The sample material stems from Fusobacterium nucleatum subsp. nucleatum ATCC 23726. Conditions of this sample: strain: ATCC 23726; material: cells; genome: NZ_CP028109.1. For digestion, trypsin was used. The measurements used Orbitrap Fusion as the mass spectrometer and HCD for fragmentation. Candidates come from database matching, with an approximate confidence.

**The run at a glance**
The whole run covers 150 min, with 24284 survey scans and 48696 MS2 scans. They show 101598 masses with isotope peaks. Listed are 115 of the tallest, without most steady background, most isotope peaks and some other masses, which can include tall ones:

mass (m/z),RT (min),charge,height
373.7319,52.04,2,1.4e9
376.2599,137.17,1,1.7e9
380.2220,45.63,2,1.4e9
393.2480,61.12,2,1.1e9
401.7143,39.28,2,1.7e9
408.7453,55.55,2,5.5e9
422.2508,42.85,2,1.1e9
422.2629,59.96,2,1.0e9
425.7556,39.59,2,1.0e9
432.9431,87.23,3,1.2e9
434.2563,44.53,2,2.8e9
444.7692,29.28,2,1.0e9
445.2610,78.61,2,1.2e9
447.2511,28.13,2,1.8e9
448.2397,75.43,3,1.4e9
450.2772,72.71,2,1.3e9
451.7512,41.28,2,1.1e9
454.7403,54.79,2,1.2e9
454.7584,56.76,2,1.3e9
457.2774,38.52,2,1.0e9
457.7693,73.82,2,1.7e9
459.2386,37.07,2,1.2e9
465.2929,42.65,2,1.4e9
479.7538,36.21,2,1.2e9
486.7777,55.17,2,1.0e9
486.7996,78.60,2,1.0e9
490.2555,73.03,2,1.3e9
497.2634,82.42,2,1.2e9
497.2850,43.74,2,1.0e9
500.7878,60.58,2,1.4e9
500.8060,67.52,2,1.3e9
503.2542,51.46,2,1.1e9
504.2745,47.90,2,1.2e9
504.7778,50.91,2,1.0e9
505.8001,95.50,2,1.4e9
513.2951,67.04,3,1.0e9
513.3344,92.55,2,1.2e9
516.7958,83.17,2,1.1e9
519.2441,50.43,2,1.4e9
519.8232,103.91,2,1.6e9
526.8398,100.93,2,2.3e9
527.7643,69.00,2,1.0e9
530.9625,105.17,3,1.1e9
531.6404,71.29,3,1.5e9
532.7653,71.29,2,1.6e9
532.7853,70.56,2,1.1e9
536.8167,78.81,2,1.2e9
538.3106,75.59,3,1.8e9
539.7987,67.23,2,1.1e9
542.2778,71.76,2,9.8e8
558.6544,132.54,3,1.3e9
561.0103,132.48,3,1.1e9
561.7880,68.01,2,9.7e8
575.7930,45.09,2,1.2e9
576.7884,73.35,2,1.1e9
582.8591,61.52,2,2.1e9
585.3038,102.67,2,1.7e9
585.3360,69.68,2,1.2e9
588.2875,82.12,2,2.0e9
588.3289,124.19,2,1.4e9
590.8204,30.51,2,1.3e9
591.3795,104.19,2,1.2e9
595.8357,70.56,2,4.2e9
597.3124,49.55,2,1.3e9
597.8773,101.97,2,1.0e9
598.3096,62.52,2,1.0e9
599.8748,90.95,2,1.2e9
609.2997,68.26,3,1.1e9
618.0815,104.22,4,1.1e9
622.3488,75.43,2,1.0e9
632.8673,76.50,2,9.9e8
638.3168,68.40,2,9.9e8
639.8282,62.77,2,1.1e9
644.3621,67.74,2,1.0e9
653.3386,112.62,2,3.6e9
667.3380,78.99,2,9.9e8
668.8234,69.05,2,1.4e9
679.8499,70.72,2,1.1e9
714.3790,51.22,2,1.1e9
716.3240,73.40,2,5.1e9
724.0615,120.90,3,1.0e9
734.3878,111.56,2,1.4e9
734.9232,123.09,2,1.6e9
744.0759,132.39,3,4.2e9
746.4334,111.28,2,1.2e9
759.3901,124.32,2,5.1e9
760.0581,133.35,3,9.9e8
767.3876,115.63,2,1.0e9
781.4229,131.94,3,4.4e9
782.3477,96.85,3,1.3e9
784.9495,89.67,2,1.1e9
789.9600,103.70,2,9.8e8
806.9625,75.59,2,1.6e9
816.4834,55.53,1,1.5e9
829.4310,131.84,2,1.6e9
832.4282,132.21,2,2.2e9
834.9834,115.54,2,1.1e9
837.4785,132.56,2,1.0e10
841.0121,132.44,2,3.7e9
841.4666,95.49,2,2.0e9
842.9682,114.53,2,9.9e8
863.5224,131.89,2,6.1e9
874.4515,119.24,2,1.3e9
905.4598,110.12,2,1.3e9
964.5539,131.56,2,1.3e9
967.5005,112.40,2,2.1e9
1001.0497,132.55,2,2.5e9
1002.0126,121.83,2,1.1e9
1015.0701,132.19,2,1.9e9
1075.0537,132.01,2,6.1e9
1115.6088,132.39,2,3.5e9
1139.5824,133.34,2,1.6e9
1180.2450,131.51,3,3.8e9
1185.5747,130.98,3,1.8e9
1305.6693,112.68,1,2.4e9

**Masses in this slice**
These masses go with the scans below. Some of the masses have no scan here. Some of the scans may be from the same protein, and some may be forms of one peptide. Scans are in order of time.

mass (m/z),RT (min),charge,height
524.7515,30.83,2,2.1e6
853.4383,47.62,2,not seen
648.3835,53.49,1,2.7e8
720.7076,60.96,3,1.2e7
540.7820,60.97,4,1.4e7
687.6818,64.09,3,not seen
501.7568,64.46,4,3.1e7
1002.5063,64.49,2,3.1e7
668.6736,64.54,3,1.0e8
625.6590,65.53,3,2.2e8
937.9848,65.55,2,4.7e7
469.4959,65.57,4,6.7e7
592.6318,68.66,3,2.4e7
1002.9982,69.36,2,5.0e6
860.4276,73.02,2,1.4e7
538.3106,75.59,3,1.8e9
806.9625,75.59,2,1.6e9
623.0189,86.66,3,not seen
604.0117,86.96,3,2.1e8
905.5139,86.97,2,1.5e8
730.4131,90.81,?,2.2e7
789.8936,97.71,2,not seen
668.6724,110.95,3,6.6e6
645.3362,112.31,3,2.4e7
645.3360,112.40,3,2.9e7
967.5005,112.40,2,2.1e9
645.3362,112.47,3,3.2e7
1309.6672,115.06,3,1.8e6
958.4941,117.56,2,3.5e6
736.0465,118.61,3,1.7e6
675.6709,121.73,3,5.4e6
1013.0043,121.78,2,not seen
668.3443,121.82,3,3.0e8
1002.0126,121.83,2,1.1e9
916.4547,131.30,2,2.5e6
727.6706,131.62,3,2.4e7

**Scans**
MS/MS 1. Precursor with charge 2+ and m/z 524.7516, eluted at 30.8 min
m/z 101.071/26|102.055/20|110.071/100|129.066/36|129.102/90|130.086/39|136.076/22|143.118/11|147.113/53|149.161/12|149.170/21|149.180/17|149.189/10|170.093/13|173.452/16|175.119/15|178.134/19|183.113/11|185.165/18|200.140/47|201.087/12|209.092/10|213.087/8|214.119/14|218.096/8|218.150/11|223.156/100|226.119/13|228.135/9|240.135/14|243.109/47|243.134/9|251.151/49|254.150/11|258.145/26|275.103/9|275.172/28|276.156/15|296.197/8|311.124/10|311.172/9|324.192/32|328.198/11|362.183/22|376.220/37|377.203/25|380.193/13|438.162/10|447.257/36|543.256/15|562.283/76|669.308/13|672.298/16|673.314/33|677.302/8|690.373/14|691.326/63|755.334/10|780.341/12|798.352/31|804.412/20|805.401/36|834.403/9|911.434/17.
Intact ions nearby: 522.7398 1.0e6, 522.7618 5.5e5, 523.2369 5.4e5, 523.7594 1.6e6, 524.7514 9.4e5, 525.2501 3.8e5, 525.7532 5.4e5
Rank 1: HIEYETEK
Confidence: firm
Identified fragments:
* 102.055 = imm E
* 110.071 = imm H
* 129.102 = y1-H2O
* 130.086 = y1-NH3
* 136.076 = imm Y
* 147.113 = y1
* 223.156 = a2
* 251.151 = b2
* 258.145 = y2-H2O
* 276.156 = y2
* 362.183 = b3-H2O
* 377.203 = y3
* 380.193 = b3
* 543.256 = b4
* 669.308 = y5
* 672.298 = b5
* 755.334 = b6-H2O
* 780.341 = y6-H2O
* 798.352 = y6
* 911.434 = y7

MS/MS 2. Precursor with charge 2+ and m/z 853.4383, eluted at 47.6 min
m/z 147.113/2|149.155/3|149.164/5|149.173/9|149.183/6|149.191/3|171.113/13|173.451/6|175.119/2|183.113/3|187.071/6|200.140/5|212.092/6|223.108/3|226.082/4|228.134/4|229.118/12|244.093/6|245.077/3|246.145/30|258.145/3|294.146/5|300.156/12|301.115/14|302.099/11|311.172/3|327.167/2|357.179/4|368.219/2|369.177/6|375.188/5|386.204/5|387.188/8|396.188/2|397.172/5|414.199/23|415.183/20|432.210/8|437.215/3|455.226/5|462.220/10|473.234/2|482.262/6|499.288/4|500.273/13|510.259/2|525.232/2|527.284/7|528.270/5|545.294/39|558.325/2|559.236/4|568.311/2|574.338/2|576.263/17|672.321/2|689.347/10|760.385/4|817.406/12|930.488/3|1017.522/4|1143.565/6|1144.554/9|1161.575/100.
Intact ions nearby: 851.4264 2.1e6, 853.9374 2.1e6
Rank 1: GSSLGALNGEEKWVEK as its M+2 isotope
Confidence: tentative
Identified fragments:
* 147.113 = y1
* 258.145 = y2-H2O
* 327.167 = b4-H2O
* 455.226 = b6-H2O
* 473.234 = b6
* 568.311 = b7-H2O
* 1143.565 = b12

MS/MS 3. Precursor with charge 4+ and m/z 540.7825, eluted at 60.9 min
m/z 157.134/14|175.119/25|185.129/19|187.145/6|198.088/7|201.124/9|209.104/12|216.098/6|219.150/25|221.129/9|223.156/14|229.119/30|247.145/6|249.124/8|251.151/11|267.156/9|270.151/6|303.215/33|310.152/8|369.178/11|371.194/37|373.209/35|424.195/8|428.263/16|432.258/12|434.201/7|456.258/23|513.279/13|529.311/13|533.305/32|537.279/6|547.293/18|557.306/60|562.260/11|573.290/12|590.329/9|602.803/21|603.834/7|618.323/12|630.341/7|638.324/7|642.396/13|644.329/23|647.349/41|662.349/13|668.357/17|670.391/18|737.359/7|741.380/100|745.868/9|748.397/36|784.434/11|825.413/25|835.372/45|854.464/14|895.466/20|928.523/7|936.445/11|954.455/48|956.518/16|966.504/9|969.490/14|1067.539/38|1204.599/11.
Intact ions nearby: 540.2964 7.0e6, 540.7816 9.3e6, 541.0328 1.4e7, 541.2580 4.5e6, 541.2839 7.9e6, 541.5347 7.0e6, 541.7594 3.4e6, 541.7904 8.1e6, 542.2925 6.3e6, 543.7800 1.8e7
Rank 1: ERGITINTAHIEYETEKR
Confidence: firm
Identified fragments:
* 175.119 = y1
* 198.088 = internal NT-H2O
* 209.104 = internal AH
* 216.098 = internal NT
* 223.156 = internal HI-CO
* 251.151 = internal HI
* 267.156 = y4^2+
* 270.151 = b5-H2O^2+
* 303.215 = y2
* 310.152 = internal TAH
* 424.195 = internal NTAH
* 428.263 = a4
* 432.258 = y3
* 456.258 = b4
* 529.311 = a5
* 533.305 = y4
* 547.293 = b10^2+
* 557.306 = b5
* 602.803 = y9^2+
* 603.834 = b11^2+
* 638.324 = y10^2+
* 642.396 = a6
* 662.349 = y5
* 668.357 = b12^2+
* 670.391 = b6
* 737.359 = y12-NH3^2+
* 741.380 = b13-NH3^2+
* 745.868 = y12^2+
* 784.434 = b7
* 825.413 = y6
* 928.523 = a9
* 936.445 = y7-H2O
* 954.455 = y7
* 956.518 = b9
* 1067.539 = y8
* 1204.599 = y9
Probably mixed in: LAFTGSTAVGR/2 at m/z 540.30, with b2 185.129, y6 590.329, y7 647.349, y8 748.397, y9 895.466, y10 966.504

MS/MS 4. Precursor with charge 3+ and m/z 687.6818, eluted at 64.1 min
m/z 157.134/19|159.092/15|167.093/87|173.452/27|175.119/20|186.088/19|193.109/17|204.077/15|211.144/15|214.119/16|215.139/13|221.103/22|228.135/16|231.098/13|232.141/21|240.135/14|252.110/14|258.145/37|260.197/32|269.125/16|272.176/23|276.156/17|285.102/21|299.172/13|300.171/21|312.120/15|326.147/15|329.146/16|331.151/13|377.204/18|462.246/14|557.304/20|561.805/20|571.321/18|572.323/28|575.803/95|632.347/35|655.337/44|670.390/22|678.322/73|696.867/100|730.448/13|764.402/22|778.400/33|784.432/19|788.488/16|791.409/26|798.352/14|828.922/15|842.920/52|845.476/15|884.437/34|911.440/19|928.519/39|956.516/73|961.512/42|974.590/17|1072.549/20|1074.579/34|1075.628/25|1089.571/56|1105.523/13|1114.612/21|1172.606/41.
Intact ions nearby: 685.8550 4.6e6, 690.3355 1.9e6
Compared with scan 3, the neutral mass is about 99.08 Da lighter. Shared peaks include that scan's b5, b6, b7 and b9. Shifted by that mass: scan 3's y9 to 1105.523 (y8 here).
Rank 1: ERGITINTAH(cam)IEYETEK
Confidence: good
Identified fragments:
* 258.145 = y2-H2O
* 269.125 = b2-NH3
* 276.156 = y2
* 326.147 = b3-NH3
* 377.204 = y3
* 557.304 = b5
* 575.803 = b10^2+
* 632.347 = b11^2+
* 670.390 = b6
* 696.867 = b12^2+
* 778.400 = b13^2+
* 784.432 = b7
* 798.352 = y6
* 842.920 = b14^2+
* 884.437 = b15-H2O^2+
* 911.440 = y7
* 928.519 = a9
* 956.516 = b9
* 1105.523 = y8

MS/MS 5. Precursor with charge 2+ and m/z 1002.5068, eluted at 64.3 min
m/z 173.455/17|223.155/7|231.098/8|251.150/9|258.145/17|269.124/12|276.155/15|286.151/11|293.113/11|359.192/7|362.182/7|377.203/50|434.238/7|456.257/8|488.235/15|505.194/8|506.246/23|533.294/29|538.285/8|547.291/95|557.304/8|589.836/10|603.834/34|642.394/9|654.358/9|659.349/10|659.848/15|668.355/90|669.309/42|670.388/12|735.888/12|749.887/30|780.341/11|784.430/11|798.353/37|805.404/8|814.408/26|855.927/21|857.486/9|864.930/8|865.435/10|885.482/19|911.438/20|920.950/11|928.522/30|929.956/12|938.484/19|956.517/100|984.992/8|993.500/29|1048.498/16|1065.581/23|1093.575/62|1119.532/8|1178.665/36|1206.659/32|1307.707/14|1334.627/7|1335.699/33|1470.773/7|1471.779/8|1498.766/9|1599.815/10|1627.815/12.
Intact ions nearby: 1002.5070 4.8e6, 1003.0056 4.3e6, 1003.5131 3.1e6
Compared with scan 4, the neutral mass is about 57.02 Da lighter. Recurring here: that scan's b5, b6, b7, b9, y2, y3, y6 and y7. Moved by the same mass, divided by the ion's charge: that scan's b10^2+ to 547.291, b11^2+ to 603.834, b12^2+ to 668.355, b13^2+ to 749.887, b14^2+ to 814.408.
Rank 1: ERGITINTAHIEYETEK
Confidence: firm
Identified fragments:
* 223.155 = internal HI-CO
* 231.098 = internal ET
* 251.150 = internal HI
* 258.145 = y2-H2O
* 269.124 = b2-NH3
* 276.155 = y2
* 286.151 = b2
* 293.113 = internal EY
* 359.192 = y3-H2O
* 377.203 = y3
* 434.238 = b8-H2O^2+
* 456.257 = b4
* 488.235 = y4-H2O
* 506.246 = y4
* 538.285 = b10-H2O^2+
* 547.291 = b10^2+
* 557.304 = b5
* 603.834 = b11^2+
* 642.394 = a6
* 659.349 = b12-H2O^2+
* 659.848 = b12-NH3^2+
* 668.355 = b12^2+
* 669.309 = y5
* 670.388 = b6
* 749.887 = b13^2+
* 780.341 = y6-H2O
* 784.430 = b7
* 798.353 = y6
* 805.404 = b14-H2O^2+
* 814.408 = b14^2+
* 855.927 = b15-H2O^2+
* 857.486 = a8
* 864.930 = b15^2+
* 865.435 = b15^2+ 13C
* 885.482 = b8
* 911.438 = y7
* 928.522 = a9
* 956.517 = b9
* 993.500 = precursor-H2O^2+
* 1048.498 = y8
* 1065.581 = a10
* 1093.575 = b10
* 1119.532 = y9
* 1178.665 = a11
* 1206.659 = b11
* 1307.707 = a12
* 1334.627 = y11
* 1335.699 = b12
* 1470.773 = a13
* 1471.779 = a13 13C
* 1498.766 = b13
* 1599.815 = a14
* 1627.815 = b14

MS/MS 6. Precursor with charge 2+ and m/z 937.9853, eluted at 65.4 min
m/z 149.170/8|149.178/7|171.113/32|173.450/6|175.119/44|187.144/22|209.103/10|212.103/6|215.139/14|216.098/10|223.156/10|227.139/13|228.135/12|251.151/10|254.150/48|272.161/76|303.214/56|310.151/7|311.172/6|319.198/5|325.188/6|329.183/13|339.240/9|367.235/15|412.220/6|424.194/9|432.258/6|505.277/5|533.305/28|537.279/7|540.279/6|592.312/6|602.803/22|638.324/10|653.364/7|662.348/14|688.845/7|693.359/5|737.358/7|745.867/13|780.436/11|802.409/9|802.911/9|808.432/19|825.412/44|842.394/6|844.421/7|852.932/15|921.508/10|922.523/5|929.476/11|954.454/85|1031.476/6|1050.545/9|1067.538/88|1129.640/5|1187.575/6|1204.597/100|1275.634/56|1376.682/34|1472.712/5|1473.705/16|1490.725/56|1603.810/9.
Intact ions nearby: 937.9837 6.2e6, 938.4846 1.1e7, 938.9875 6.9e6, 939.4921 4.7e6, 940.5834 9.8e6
Relative to scan 3, this peptide measures about 285.14 Da lighter. Recurring here: that scan's y5, y6, y7, y8, y9, y9^2+, y10^2+ and y12^2+. Moved by the same mass: scan 3's b4 to 171.113 (b2 here), b5 to 272.161 (b3 here).
Rank 1: GITINTAHIEYETEKR
Confidence: firm
Identified fragments:
* 171.113 = b2
* 175.119 = y1
* 187.144 = internal IT-CO
* 209.103 = internal AH
* 215.139 = internal IT
* 216.098 = internal NT
* 223.156 = internal HI-CO
* 228.135 = internal IN
* 251.151 = internal HI
* 254.150 = b3-H2O
* 272.161 = b3
* 303.214 = y2
* 310.151 = internal TAH
* 311.172 = internal TIN-H2O
* 329.183 = internal TIN
* 367.235 = b4-H2O
* 424.194 = internal NTAH
* 432.258 = y3
* 533.305 = y4
* 602.803 = y9^2+
* 638.324 = y10^2+
* 653.364 = b7-H2O
* 662.348 = y5
* 688.845 = y11^2+
* 737.358 = y12-NH3^2+
* 745.867 = y12^2+
* 780.436 = a8
* 802.409 = y13^2+
* 802.911 = y13^2+ 13C
* 808.432 = b8
* 825.412 = y6
* 844.421 = y14-NH3^2+
* 852.932 = y14^2+
* 921.508 = b9
* 929.476 = precursor-NH3^2+
* 954.454 = y7
* 1067.538 = y8
* 1187.575 = y9-NH3
* 1204.597 = y9
* 1275.634 = y10
* 1376.682 = y11
* 1472.712 = y12-H2O
* 1473.705 = y12-NH3
* 1490.725 = y12
* 1603.810 = y13

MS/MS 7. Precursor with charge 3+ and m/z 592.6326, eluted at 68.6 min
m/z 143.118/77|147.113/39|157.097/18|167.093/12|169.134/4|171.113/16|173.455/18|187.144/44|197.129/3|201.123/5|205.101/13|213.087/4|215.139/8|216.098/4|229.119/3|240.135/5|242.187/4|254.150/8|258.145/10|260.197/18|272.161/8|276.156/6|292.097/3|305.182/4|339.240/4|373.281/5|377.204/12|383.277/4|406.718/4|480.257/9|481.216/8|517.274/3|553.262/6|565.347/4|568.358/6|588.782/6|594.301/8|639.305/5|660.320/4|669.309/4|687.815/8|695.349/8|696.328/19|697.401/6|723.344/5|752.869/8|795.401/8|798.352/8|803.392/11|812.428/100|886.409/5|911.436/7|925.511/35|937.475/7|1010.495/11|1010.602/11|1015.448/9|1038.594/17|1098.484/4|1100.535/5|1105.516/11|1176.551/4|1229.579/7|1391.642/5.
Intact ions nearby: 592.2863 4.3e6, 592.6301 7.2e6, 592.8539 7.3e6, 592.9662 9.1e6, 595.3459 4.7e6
Compared with scan 6, this peptide measures about 99.08 Da lighter. Shared peaks include scan 6's b2 and b3. Moved by the same mass, divided by the ion's charge: that scan's y9 to 1105.516 (y8 here), y9^2+ to 553.262 (y8^2+ here), y10 to 1176.551 (y9 here), y10^2+ to 588.782 (y9^2+ here), y11^2+ to 639.305 (y10^2+ here).
Rank 1: GITINTAH(cam)IEYETEK
Confidence: good
Identified fragments:
* 143.118 = a2
* 147.113 = y1
* 171.113 = b2
* 254.150 = b3-H2O
* 258.145 = y2-H2O
* 272.161 = b3
* 276.156 = y2
* 377.204 = y3
* 480.257 = internal TAH(cam)I
* 481.216 = internal NTAH(cam)
* 553.262 = y8^2+
* 588.782 = y9^2+
* 639.305 = y10^2+
* 669.309 = y5
* 687.815 = y11-NH3^2+
* 696.328 = y11^2+
* 752.869 = y12^2+
* 798.352 = y6
* 803.392 = y13^2+
* 911.436 = y7
* 1105.516 = y8
* 1176.551 = y9
* 1391.642 = y11

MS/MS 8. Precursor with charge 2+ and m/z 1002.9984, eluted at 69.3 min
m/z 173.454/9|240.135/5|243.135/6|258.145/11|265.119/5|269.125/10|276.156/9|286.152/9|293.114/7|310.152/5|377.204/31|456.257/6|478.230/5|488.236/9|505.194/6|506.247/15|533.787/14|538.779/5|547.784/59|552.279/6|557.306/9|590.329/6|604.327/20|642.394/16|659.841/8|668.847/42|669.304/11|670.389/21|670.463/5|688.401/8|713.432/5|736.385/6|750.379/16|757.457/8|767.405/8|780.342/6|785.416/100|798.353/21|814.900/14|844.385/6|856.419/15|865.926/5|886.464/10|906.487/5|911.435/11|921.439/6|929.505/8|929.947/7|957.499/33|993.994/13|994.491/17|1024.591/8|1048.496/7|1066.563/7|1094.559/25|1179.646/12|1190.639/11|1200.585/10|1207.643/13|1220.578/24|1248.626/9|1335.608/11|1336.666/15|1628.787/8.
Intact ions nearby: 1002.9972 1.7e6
Relative to scan 5, the neutral mass is about 0.98 Da heavier. Shared peaks include that scan's b6, y2, y3, y4, y5, y6, y7 and y8. Moved by the same mass, divided by the ion's charge: that scan's b7 to 785.416, b8 to 886.464, b9 to 957.499, b10 to 1094.559, b10^2+ to 547.784.
Rank 1: ERGITIN(deam)TAHIEYETEK
Confidence: firm
Identified fragments:
* 243.135 = internal IE
* 258.145 = y2-H2O
* 265.119 = internal EY-CO
* 269.125 = b2-NH3
* 276.156 = y2
* 286.152 = b2
* 293.114 = internal EY
* 310.152 = internal TAH
* 377.204 = y3
* 456.257 = b4
* 488.236 = y4-H2O
* 506.247 = y4
* 538.779 = b10-H2O^2+
* 547.784 = b10^2+
* 557.306 = b5
* 604.327 = b11^2+
* 642.394 = a6
* 659.841 = b12-H2O^2+
* 668.847 = b12^2+
* 669.304 = y5
* 670.389 = b6
* 750.379 = b13^2+
* 767.405 = b7-H2O
* 780.342 = y6-H2O
* 785.416 = b7
* 798.353 = y6
* 814.900 = b14^2+
* 856.419 = b15-H2O^2+
* 886.464 = b8
* 911.435 = y7
* 921.439 = b16-NH3^2+
* 929.505 = a9
* 929.947 = b16^2+
* 957.499 = b9
* 993.994 = precursor-H2O^2+
* 994.491 = precursor-NH3^2+
* 1048.496 = y8
* 1066.563 = a10
* 1094.559 = b10
* 1179.646 = a11
* 1207.643 = b11
* 1220.578 = y10
* 1335.608 = y11
* 1628.787 = b14

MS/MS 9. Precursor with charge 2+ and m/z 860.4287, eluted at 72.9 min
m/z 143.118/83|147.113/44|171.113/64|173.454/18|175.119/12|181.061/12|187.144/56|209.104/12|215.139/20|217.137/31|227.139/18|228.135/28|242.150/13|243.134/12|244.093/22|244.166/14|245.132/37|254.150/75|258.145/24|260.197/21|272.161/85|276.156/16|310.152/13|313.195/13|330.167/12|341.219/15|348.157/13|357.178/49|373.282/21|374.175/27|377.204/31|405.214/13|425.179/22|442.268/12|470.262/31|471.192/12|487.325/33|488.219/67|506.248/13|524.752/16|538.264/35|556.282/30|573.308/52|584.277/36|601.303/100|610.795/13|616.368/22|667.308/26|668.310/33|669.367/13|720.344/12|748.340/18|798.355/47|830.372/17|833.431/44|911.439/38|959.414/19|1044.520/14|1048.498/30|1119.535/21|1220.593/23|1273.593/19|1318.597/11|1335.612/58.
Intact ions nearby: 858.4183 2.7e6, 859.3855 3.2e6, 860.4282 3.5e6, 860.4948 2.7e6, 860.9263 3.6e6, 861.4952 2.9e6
Compared with scan 7, the neutral mass is about 56.03 Da lighter. Recurring here: that scan's b2, b3, y1, y2, y3, y6 and y7. Shifted by that mass, divided by the ion's charge: that scan's y11 to 1335.612, y11^2+ to 668.310.
Rank 1: GITIN(deam)TAHIEYETEK
Confidence: firm
Identified fragments:
* 143.118 = a2
* 147.113 = y1
* 171.113 = b2
* 187.144 = internal IT-CO
* 209.104 = internal AH
* 215.139 = internal IT
* 243.134 = internal IE
* 244.166 = a3
* 254.150 = b3-H2O
* 258.145 = y2-H2O
* 272.161 = b3
* 276.156 = y2
* 310.152 = internal TAH
* 330.167 = internal TIN(deam)
* 377.204 = y3
* 405.214 = b8^2+
* 425.179 = internal N(deam)TAH
* 506.248 = y4
* 524.752 = y8^2+
* 610.795 = y10^2+
* 668.310 = y11^2+
* 798.355 = y6
* 911.439 = y7
* 1048.498 = y8
* 1119.535 = y9
* 1220.593 = y10
* 1335.612 = y11

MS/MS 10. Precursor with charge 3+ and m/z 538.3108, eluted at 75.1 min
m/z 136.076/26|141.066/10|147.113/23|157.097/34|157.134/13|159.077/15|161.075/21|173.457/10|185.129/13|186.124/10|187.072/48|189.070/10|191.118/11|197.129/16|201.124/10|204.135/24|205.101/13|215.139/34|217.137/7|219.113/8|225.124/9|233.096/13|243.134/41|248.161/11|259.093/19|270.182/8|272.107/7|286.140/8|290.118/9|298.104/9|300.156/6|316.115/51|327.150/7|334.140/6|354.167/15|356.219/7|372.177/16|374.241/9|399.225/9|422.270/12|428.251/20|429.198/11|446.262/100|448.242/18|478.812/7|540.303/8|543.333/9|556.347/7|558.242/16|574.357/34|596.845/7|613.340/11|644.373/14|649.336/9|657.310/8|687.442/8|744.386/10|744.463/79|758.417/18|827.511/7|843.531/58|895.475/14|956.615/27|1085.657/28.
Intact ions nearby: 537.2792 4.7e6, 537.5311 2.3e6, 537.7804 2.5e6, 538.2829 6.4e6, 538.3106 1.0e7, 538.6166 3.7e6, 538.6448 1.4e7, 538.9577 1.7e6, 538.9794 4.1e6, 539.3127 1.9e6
Rank 1: VGEEIEIVGIKPTTK
Confidence: firm
Identified fragments:
* 147.113 = y1
* 157.097 = b2
* 159.077 = internal GE-CO
* 187.072 = internal GE
* 215.139 = internal EI-CO
* 225.124 = internal EI-H2O
* 243.134 = internal EI
* 248.161 = y2
* 259.093 = internal EE
* 270.182 = internal IVG
* 286.140 = b3
* 298.104 = internal GEE-H2O
* 300.156 = internal PTT
* 316.115 = internal GEE
* 354.167 = internal EEI-H2O
* 356.219 = internal IEI
* 372.177 = internal EEI
* 399.225 = internal EIVG
* 422.270 = y8^2+
* 428.251 = y4-H2O
* 429.198 = internal GEEI
* 446.262 = y4
* 478.812 = y9^2+
* 543.333 = y10^2+
* 556.347 = y5-H2O
* 574.357 = y5
* 657.310 = b6
* 687.442 = y6
* 744.463 = y7
* 843.531 = y8
* 956.615 = y9
* 1085.657 = y10

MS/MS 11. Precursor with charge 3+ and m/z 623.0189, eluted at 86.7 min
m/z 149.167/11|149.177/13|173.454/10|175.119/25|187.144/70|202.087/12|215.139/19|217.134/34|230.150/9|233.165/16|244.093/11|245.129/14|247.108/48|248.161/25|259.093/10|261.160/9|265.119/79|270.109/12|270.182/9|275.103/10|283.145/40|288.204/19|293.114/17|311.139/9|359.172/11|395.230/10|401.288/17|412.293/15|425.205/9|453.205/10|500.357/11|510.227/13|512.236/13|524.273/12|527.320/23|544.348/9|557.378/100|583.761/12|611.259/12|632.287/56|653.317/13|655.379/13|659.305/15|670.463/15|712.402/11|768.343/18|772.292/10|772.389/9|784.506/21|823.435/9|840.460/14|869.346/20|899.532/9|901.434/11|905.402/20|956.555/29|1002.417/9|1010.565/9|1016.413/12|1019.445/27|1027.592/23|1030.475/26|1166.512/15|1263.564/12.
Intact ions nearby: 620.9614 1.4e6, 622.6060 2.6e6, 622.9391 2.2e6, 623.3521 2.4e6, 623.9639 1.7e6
Rank 1: (cam)-KLLDQGQAGDNIGVLLR
Confidence: fair
Also possible: K(cam)LLDQGQAGDNIGVLLR - speculative
The peaks do not settle the modification site.
Identified fragments (top candidate):
* 175.119 = y1
* 244.093 = internal AGD
* 270.182 = internal IGV
* 288.204 = y2
* 401.288 = y3
* 412.293 = b3
* 500.357 = y4
* 527.320 = b4
* 557.378 = y5
* 655.379 = b5
* 670.463 = y6
* 712.402 = b6
* 784.506 = y7
* 823.435 = b7-NH3
* 840.460 = b7
* 899.532 = y8
* 956.555 = y9
* 1010.565 = y10-NH3
* 1027.592 = y10

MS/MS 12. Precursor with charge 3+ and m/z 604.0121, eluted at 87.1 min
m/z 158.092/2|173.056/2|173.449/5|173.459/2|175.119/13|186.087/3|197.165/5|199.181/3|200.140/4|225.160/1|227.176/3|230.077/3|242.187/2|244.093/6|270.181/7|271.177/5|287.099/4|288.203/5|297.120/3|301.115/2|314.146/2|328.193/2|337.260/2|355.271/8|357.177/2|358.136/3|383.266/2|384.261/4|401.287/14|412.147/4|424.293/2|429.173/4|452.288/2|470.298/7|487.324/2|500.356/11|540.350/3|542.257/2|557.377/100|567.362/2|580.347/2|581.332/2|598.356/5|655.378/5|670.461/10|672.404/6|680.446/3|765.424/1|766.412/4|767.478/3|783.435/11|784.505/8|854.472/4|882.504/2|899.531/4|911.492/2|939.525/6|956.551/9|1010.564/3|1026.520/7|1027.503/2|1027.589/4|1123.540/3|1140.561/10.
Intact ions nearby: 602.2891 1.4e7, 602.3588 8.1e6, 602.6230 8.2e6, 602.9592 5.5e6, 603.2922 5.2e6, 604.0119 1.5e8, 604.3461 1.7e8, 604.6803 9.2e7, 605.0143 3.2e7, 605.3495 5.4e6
Rank 1: KLLDQGQAGDNIGVLLR
Confidence: firm
Identified fragments:
* 158.092 = y1-NH3
* 173.056 = internal GD
* 175.119 = y1
* 186.087 = internal QG
* 199.181 = internal LL-CO
* 225.160 = b2-NH3
* 227.176 = internal LL
* 230.077 = internal DN
* 242.187 = b2
* 244.093 = internal DQ
* 270.181 = internal IGV
* 271.177 = y2-NH3
* 287.099 = internal GDN
* 288.203 = y2
* 301.115 = internal DQG
* 314.146 = internal QGQ
* 328.193 = b6^2+
* 337.260 = b3-H2O
* 355.271 = b3
* 357.177 = internal LDQ
* 358.136 = internal AGDN
* 383.266 = internal IGVL
* 384.261 = y3-NH3
* 401.287 = y3
* 429.173 = internal DQGQ
* 452.288 = b4-H2O
* 470.298 = b4
* 500.356 = y4
* 540.350 = y5-NH3
* 557.377 = y5
* 580.347 = b5-H2O
* 581.332 = b5-NH3
* 598.356 = b5
* 655.378 = b6
* 670.461 = y6
* 765.424 = b7-H2O
* 766.412 = b7-NH3
* 767.478 = y7-NH3
* 783.435 = b7
* 784.505 = y7
* 854.472 = b8
* 882.504 = y8-NH3
* 899.531 = y8
* 911.492 = b9
* 939.525 = y9-NH3
* 956.551 = y9
* 1010.564 = y10-NH3
* 1026.520 = b10
* 1027.589 = y10
* 1123.540 = b11-NH3
* 1140.561 = b11

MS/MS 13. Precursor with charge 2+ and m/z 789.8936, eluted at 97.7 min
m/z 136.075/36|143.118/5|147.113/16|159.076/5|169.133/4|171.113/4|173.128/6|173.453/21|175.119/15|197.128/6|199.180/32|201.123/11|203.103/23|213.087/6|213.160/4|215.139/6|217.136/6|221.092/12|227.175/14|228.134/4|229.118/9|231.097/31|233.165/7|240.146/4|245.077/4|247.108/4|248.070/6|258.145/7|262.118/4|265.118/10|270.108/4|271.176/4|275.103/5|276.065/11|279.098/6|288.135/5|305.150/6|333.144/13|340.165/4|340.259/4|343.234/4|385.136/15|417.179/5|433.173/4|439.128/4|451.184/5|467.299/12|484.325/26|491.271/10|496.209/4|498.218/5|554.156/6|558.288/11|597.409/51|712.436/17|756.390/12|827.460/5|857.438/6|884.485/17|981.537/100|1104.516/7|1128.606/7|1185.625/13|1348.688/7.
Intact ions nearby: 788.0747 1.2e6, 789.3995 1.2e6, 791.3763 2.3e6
Rank 1: TEYGFPGDDIPVIR
Confidence: firm
Identified fragments:
* 136.075 = imm Y
* 169.133 = internal PV-CO
* 175.119 = y1
* 197.128 = internal PV
* 201.123 = internal DI-CO
* 203.103 = a2
* 213.087 = b2-H2O
* 213.160 = internal VI
* 221.092 = internal YG
* 229.118 = internal DI
* 231.097 = b2
* 270.108 = internal PGD
* 271.176 = y2-NH3
* 385.136 = internal PGDD
* 417.179 = internal FPGD
* 433.173 = b4-H2O
* 451.184 = b4
* 467.299 = y4-NH3
* 484.325 = y4
* 491.271 = y9^2+
* 498.218 = internal PGDDI
* 597.409 = y5
* 712.436 = y6
* 827.460 = y7
* 884.485 = y8
* 981.537 = y9
* 1128.606 = y10
* 1185.625 = y11
* 1348.688 = y12

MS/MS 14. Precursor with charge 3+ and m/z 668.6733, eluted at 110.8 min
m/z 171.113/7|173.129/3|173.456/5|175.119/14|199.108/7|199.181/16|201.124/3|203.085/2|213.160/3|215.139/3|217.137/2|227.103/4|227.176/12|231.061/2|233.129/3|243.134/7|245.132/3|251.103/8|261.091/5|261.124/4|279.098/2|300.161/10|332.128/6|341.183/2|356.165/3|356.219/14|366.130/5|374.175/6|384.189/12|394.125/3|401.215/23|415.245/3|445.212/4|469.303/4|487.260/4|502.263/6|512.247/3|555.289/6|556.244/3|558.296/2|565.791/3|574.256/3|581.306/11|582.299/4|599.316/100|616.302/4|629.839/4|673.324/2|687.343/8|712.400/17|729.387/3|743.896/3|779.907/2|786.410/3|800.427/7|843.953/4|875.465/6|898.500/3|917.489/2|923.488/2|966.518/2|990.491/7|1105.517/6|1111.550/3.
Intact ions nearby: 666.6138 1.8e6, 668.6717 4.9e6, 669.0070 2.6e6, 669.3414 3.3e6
Rank 1: ILELMEAVDN(deam)YIPTPER
Confidence: firm
Identified fragments:
* 171.113 = internal AV
* 175.119 = y1
* 199.108 = internal PT
* 199.181 = a2
* 215.139 = internal LE-CO
* 217.137 = internal LM-CO
* 227.103 = internal PE
* 227.176 = b2
* 231.061 = internal DN(deam)
* 243.134 = internal LE
* 245.132 = internal LM
* 251.103 = internal N(deam)Y-CO
* 261.091 = internal ME
* 279.098 = internal N(deam)Y
* 300.161 = y5^2+
* 332.128 = internal MEA
* 356.165 = internal ELM-H2O
* 356.219 = b3
* 374.175 = internal ELM
* 384.189 = y3-NH3
* 394.125 = internal DN(deam)Y
* 401.215 = y3
* 445.212 = internal LMEA
* 469.303 = b4
* 487.260 = internal LELM
* 502.263 = y4
* 581.306 = y5-H2O
* 599.316 = y5
* 712.400 = y6
* 729.387 = b6
* 800.427 = b7
* 875.465 = y7
* 990.491 = y8
* 1105.517 = y9

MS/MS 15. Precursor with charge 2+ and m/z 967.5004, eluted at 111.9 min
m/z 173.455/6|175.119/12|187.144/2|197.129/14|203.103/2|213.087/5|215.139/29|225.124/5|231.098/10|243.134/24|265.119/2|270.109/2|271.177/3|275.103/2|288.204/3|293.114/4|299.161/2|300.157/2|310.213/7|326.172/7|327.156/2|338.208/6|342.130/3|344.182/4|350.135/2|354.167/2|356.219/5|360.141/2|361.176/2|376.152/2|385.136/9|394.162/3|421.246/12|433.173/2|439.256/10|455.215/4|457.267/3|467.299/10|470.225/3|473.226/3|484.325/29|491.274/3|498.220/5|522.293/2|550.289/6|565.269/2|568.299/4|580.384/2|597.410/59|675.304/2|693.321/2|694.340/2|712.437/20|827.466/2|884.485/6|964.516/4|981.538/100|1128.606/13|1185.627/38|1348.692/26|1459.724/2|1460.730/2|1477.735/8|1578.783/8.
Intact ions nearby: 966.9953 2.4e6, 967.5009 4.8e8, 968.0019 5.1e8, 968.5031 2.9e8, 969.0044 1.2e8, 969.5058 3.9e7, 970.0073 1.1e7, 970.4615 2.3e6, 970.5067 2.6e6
Relative to scan 13, the neutral mass is about 355.21 Da heavier. The peaks in common include that scan's y6, y7, y8, y9, y9^2+, y10, y11 and y12.
Rank 1: ELLTEYGFPGDDIPVIR
Confidence: firm
Identified fragments:
* 175.119 = y1
* 197.129 = internal PV
* 203.103 = internal TE-CO
* 213.087 = internal TE-H2O
* 215.139 = a2
* 225.124 = b2-H2O
* 231.098 = internal TE
* 243.134 = b2
* 265.119 = internal EY-CO
* 270.109 = internal PGD
* 271.177 = y2-NH3
* 275.103 = internal EY-H2O
* 288.204 = y2
* 293.114 = internal EY
* 310.213 = internal IPV
* 326.172 = internal DIP
* 338.208 = b3-H2O
* 344.182 = internal LTE
* 350.135 = internal EYG
* 356.219 = b3
* 376.152 = internal TEY-H2O
* 385.136 = internal PGDD
* 394.162 = internal TEY
* 439.256 = b4-H2O
* 457.267 = b4
* 467.299 = y4-NH3
* 484.325 = y4
* 491.274 = y9^2+
* 498.220 = internal PGDDI
* 568.299 = b5-H2O
* 580.384 = y5-NH3
* 597.410 = y5
* 712.437 = y6
* 827.466 = y7
* 884.485 = y8
* 964.516 = y9-NH3
* 981.538 = y9
* 1128.606 = y10
* 1185.627 = y11
* 1348.692 = y12
* 1459.724 = y13-H2O
* 1460.730 = y13-H2O 13C
* 1477.735 = y13
* 1578.783 = y14

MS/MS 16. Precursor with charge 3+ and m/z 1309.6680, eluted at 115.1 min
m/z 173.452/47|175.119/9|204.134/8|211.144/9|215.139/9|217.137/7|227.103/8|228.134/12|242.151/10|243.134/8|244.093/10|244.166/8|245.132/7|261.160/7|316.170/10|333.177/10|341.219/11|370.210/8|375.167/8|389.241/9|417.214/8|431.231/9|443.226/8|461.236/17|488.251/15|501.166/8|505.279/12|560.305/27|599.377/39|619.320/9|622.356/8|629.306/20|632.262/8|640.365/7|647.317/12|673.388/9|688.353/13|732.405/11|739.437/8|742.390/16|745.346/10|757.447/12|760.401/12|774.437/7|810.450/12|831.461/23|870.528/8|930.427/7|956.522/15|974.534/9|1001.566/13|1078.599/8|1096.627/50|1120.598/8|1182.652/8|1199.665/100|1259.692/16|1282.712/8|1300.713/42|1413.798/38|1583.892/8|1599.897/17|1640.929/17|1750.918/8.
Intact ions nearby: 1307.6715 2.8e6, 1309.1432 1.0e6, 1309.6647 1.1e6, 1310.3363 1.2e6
Rank 1: no reliable match

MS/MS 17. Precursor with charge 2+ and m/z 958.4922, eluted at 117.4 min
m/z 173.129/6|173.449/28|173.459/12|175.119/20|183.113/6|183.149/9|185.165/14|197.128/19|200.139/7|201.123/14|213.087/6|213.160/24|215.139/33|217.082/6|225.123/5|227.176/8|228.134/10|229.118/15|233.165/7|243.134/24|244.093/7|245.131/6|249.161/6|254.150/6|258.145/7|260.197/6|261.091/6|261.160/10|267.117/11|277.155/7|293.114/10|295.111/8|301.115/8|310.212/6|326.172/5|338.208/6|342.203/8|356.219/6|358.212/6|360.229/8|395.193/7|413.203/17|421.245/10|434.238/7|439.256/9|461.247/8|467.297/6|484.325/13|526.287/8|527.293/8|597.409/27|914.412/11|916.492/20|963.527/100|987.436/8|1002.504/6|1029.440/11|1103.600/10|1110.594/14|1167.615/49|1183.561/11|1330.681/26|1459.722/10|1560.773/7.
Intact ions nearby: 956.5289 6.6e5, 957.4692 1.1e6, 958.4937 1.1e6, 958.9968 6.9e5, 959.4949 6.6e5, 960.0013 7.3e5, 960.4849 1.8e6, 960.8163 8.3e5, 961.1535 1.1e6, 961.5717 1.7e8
Rank 1: ELLTEYGFPGD(-h2o)DIPVIR
Confidence: tentative
Also possible: ELLTEYGFPGDD(-h2o)IPVIR - tentative
The peaks do not settle the modification site.
Identified fragments (top candidate):
* 175.119 = y1
* 185.165 = internal VI-CO
* 197.128 = internal PV
* 201.123 = internal DI-CO
* 213.160 = internal VI
* 215.139 = a2
* 225.123 = b2-H2O
* 227.176 = internal LL
* 229.118 = internal DI
* 243.134 = b2
* 245.131 = internal FP
* 293.114 = internal EY
* 310.212 = internal IPV
* 326.172 = internal DIP
* 338.208 = b3-H2O
* 356.219 = b3
* 439.256 = b4-H2O
* 467.297 = y4-NH3
* 484.325 = y4
* 597.409 = y5
* 963.527 = y9
* 1110.594 = y10
* 1167.615 = y11
* 1330.681 = y12
* 1459.722 = y13
* 1560.773 = y14

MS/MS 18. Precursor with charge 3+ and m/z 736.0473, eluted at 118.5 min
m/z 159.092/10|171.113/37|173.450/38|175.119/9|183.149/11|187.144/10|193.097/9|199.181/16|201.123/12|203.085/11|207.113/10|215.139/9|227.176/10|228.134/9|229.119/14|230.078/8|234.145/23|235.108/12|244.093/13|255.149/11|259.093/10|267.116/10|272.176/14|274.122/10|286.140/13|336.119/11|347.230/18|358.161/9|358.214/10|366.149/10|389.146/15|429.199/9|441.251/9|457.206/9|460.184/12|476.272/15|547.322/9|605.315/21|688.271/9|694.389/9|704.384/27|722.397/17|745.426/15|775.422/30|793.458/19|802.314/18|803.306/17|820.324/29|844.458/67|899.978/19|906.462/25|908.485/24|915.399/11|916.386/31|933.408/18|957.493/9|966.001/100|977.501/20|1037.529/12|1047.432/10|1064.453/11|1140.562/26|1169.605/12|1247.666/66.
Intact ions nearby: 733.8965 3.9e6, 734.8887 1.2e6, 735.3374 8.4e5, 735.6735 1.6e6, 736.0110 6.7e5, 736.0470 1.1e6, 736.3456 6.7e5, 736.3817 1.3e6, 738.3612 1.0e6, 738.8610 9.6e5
Rank 1: (carb)-AIDQPFLMPIEDVFTITGR
Confidence: speculative
Identified fragments:
* 175.119 = y1
* 228.134 = b2
* 547.322 = y5
* 694.389 = y6
* 793.458 = y7
* 908.485 = y8
* 1037.529 = y9
* 1169.605 = b10
* 1247.666 = y11

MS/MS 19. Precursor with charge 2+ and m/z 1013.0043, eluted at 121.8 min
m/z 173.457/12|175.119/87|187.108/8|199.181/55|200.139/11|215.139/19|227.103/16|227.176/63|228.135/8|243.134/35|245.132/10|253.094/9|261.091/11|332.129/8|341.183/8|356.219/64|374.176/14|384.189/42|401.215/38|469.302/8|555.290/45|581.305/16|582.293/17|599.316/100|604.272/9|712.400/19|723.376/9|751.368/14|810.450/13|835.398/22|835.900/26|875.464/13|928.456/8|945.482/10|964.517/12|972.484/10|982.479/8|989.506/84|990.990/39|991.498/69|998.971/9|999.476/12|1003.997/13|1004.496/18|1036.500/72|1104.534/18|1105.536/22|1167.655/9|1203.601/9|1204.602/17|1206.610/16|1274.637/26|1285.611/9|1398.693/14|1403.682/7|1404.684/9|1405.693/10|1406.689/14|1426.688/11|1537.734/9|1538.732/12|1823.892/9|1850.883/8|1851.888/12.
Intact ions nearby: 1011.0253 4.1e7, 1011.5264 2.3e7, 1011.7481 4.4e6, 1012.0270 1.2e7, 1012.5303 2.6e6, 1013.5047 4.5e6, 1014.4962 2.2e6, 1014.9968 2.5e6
Rank 1: no reliable match

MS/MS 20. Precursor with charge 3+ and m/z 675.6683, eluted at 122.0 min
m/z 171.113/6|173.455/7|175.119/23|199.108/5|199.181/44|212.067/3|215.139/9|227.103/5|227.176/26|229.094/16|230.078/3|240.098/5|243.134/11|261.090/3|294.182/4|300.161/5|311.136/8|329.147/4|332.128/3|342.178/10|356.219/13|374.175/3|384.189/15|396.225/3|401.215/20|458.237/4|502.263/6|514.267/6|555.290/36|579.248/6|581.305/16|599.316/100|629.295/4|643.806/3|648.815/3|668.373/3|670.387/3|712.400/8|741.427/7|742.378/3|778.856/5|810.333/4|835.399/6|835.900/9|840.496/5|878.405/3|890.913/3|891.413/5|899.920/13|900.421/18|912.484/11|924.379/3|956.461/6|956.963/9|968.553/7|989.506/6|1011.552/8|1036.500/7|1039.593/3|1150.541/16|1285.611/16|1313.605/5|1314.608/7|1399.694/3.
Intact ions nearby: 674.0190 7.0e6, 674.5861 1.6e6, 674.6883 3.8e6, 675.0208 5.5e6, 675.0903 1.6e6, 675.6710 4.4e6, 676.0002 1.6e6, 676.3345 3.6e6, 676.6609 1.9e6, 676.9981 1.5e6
Relative to scan 14, this peptide measures about 20.99 Da heavier. Recurring here: that scan's b2, b3, y1, y3, y4, y5, y5^2+ and y6.
Rank 1: ILELMEAVDNYIPTPER and a sodium ion in place of a proton (+21.982 Da), position not fixed by the fragments
Confidence: good
Identified fragments:
* 171.113 = internal AV
* 175.119 = y1
* 199.108 = internal PT
* 199.181 = a2
* 215.139 = internal LE-CO
* 227.103 = internal PE
* 227.176 = b2
* 243.134 = internal LE
* 261.090 = internal ME
* 300.161 = y5^2+
* 332.128 = internal MEA
* 356.219 = b3
* 374.175 = internal ELM
* 384.189 = y3-NH3
* 401.215 = y3
* 502.263 = y4
* 581.305 = y5-H2O
* 599.316 = y5
* 648.815 = y11^2+
* 712.400 = y6
* 778.856 = y13^2+
* 835.399 = y14^2+
* 835.900 = y14^2+ 13C
* 890.913 = y15-H2O^2+
* 891.413 = y15-NH3^2+
* 899.920 = y15^2+
* 900.421 = y15^2+ 13C
* 956.461 = y16^2+
* 956.963 = y16^2+ 13C
* 989.506 = y8
* 1036.500 = b9
* 1150.541 = b10
* 1285.611 = a11
* 1313.605 = b11
* 1314.608 = b11 13C

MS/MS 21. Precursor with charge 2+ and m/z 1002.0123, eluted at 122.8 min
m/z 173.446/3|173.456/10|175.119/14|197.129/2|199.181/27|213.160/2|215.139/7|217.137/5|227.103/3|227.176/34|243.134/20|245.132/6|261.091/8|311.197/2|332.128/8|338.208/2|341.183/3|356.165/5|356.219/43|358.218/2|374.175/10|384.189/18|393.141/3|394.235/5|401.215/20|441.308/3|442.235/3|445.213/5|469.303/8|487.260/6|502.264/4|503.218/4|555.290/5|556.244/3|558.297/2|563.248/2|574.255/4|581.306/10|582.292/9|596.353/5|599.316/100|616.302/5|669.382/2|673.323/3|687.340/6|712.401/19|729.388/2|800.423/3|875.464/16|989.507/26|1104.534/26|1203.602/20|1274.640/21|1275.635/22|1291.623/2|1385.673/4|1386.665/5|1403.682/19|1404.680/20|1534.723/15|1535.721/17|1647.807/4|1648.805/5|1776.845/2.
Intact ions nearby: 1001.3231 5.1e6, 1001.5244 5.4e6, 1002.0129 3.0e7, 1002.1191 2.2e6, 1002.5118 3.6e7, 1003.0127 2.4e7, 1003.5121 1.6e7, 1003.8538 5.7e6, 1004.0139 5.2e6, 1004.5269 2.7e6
Compared with scan 14, this peptide measures about 0.99 Da lighter. Shared peaks include that scan's b6, b7, y1, y3, y4, y5, y6 and y7. Moved by the same mass: scan 14's y8 to 989.507, y9 to 1104.534.
Rank 1: ILELMEAVDNYIPTPER
Confidence: firm
Identified fragments:
* 175.119 = y1
* 199.181 = a2
* 215.139 = internal LE-CO
* 217.137 = internal LM-CO
* 227.103 = internal PE
* 227.176 = b2
* 243.134 = internal LE
* 245.132 = internal LM
* 261.091 = internal ME
* 332.128 = internal MEA
* 338.208 = b3-H2O
* 356.165 = internal ELM-H2O
* 356.219 = b3
* 374.175 = internal ELM
* 384.189 = y3-NH3
* 393.141 = internal DNY
* 401.215 = y3
* 441.308 = a4
* 445.213 = internal LMEA
* 469.303 = b4
* 487.260 = internal LELM
* 502.264 = y4
* 503.218 = internal ELME
* 581.306 = y5-H2O
* 582.292 = y5-NH3
* 599.316 = y5
* 712.401 = y6
* 729.388 = b6
* 800.423 = b7
* 875.464 = y7
* 989.507 = y8
* 1104.534 = y9
* 1203.602 = y10
* 1274.640 = y11
* 1275.635 = y11 13C
* 1291.623 = b11
* 1385.673 = y12-H2O
* 1386.665 = y12-NH3
* 1403.682 = y12
* 1404.680 = y12 13C
* 1534.723 = y13
* 1535.721 = y13 13C
* 1647.807 = y14
* 1648.805 = y14 13C
* 1776.845 = y15

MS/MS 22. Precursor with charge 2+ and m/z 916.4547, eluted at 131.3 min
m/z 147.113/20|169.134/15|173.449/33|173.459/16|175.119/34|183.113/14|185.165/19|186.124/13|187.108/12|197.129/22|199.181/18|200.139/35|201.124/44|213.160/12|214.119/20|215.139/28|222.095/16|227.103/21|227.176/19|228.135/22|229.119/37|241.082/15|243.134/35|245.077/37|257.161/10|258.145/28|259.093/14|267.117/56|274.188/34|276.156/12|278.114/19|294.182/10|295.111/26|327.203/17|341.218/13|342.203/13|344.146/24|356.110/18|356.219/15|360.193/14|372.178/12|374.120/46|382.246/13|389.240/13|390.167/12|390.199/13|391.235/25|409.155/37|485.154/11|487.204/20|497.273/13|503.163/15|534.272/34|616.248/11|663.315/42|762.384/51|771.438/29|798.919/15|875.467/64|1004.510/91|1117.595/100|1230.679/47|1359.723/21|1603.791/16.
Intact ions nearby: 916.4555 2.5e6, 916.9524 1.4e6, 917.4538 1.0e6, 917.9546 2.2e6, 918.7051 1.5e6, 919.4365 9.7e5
Rank 1: VEDEELLELVEMEVR
Confidence: firm
Identified fragments:
* 175.119 = y1
* 201.124 = a2
* 229.119 = b2
* 257.161 = y2-NH3
* 274.188 = y2
* 342.203 = internal ELV
* 344.146 = b3
* 356.110 = internal EDE-H2O
* 356.219 = internal ELL
* 372.178 = internal EEL
* 374.120 = internal EDE
* 487.204 = internal DEEL
* 503.163 = internal EDEE
* 534.272 = y4
* 663.315 = y5
* 762.384 = y6
* 875.467 = y7
* 1004.510 = y8
* 1117.595 = y9
* 1230.679 = y10
* 1359.723 = y11
* 1603.791 = y13

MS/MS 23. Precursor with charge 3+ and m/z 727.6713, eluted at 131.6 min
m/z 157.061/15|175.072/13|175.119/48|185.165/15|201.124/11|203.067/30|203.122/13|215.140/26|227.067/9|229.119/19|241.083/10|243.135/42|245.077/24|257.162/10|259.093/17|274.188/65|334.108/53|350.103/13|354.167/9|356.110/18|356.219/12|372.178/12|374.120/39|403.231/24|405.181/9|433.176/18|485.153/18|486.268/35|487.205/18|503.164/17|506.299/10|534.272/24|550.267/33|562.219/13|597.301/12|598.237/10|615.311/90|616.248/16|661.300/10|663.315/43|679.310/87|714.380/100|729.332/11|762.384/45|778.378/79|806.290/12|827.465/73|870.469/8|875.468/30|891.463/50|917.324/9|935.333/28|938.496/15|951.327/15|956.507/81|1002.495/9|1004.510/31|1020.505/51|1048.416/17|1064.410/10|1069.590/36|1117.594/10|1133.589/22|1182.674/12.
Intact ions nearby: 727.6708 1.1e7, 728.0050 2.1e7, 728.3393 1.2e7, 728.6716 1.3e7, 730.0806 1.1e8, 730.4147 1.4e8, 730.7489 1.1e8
Rank 1: SDMVEDEELLELVEM(ox)EVR
Confidence: firm
Identified fragments:
* 175.072 = a2
* 175.119 = y1
* 203.067 = b2
* 257.162 = y2-NH3
* 274.188 = y2
* 334.108 = b3
* 354.167 = internal EEL-H2O
* 356.110 = internal EDE-H2O
* 356.219 = internal ELL
* 372.178 = internal EEL
* 374.120 = internal EDE
* 403.231 = y3
* 405.181 = a4
* 433.176 = b4
* 486.268 = y4-CH4SO
* 487.205 = internal DEEL
* 503.164 = internal EDEE
* 550.267 = y4
* 562.219 = b5
* 615.311 = y5-CH4SO
* 661.300 = y5-H2O
* 679.310 = y5
* 714.380 = y6-CH4SO
* 778.378 = y6
* 806.290 = b7
* 827.465 = y7-CH4SO
* 891.463 = y7
* 917.324 = b8-H2O
* 935.333 = b8
* 956.507 = y8-CH4SO
* 1002.495 = y8-H2O
* 1020.505 = y8
* 1048.416 = b9
* 1069.590 = y9-CH4SO
* 1133.589 = y9
* 1182.674 = y10-CH4SO

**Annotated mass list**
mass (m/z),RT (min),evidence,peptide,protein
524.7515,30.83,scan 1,HIEYETEK,tuf
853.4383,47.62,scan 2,GSSLGALNGEEKWVEK as its M+2 isotope (uncertain),"tuf, if the peptide is right"
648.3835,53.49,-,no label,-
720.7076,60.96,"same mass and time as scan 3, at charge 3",ERGITINTAHIEYETEKR,tuf
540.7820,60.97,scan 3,ERGITINTAHIEYETEKR,tuf
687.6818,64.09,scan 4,ERGITINTAH(cam)IEYETEK,tuf
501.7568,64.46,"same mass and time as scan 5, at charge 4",ERGITINTAHIEYETEK,tuf
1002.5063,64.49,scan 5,ERGITINTAHIEYETEK,tuf
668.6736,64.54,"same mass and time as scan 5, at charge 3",ERGITINTAHIEYETEK,tuf
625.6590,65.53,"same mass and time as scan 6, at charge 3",GITINTAHIEYETEKR,tuf
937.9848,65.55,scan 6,GITINTAHIEYETEKR,tuf
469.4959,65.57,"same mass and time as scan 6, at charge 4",GITINTAHIEYETEKR,tuf
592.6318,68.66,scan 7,GITINTAH(cam)IEYETEK,tuf
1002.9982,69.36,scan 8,ERGITIN(deam)TAHIEYETEK,tuf
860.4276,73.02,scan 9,GITIN(deam)TAHIEYETEK,tuf
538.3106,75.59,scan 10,VGEEIEIVGIKPTTK,tuf
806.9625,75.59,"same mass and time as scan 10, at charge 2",VGEEIEIVGIKPTTK,tuf
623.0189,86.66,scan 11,(cam)-KLLDQGQAGDNIGVLLR (uncertain),"tuf, if the peptide is right"
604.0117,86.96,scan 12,KLLDQGQAGDNIGVLLR,tuf
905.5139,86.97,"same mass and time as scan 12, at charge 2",KLLDQGQAGDNIGVLLR,tuf
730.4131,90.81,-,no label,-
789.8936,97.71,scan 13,TEYGFPGDDIPVIR,tuf
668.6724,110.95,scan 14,ILELMEAVDN(deam)YIPTPER,tuf
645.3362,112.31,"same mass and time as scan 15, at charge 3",ELLTEYGFPGDDIPVIR,tuf
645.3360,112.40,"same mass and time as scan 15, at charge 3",ELLTEYGFPGDDIPVIR,tuf
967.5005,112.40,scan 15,ELLTEYGFPGDDIPVIR,tuf
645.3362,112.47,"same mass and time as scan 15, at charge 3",ELLTEYGFPGDDIPVIR,tuf
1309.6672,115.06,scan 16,no label,-
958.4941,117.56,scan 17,ELLTEYGFPGD(-h2o)DIPVIR (site uncertain),tuf
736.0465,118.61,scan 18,(carb)-AIDQPFLMPIEDVFTITGR (only a guess),"a variant or close relative of tuf, if the peptide is right"
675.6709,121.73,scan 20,ILELMEAVDNYIPTPER with a sodium ion in place of a proton (+21.982 Da) (unlocalised),tuf
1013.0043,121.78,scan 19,no label,-
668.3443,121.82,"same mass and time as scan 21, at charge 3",ILELMEAVDNYIPTPER,tuf
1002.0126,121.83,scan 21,ILELMEAVDNYIPTPER,tuf
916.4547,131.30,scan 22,VEDEELLELVEMEVR,tuf
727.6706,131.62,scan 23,SDMVEDEELLELVEM(ox)EVR,tuf

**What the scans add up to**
- Scans 1, 3, 4, 5, 6, 7, 8, 9, 10, 12, 13, 14, 15, 17, 20, 21, 22 and 23: 12 peptides of Elongation factor Tu (tuf, Q8R603). These scans cover residues 58-75, 138-172, 189-205, 239-253 and 264-280 of its 394 residues. Scans 2, 11 and 18 may belong here too.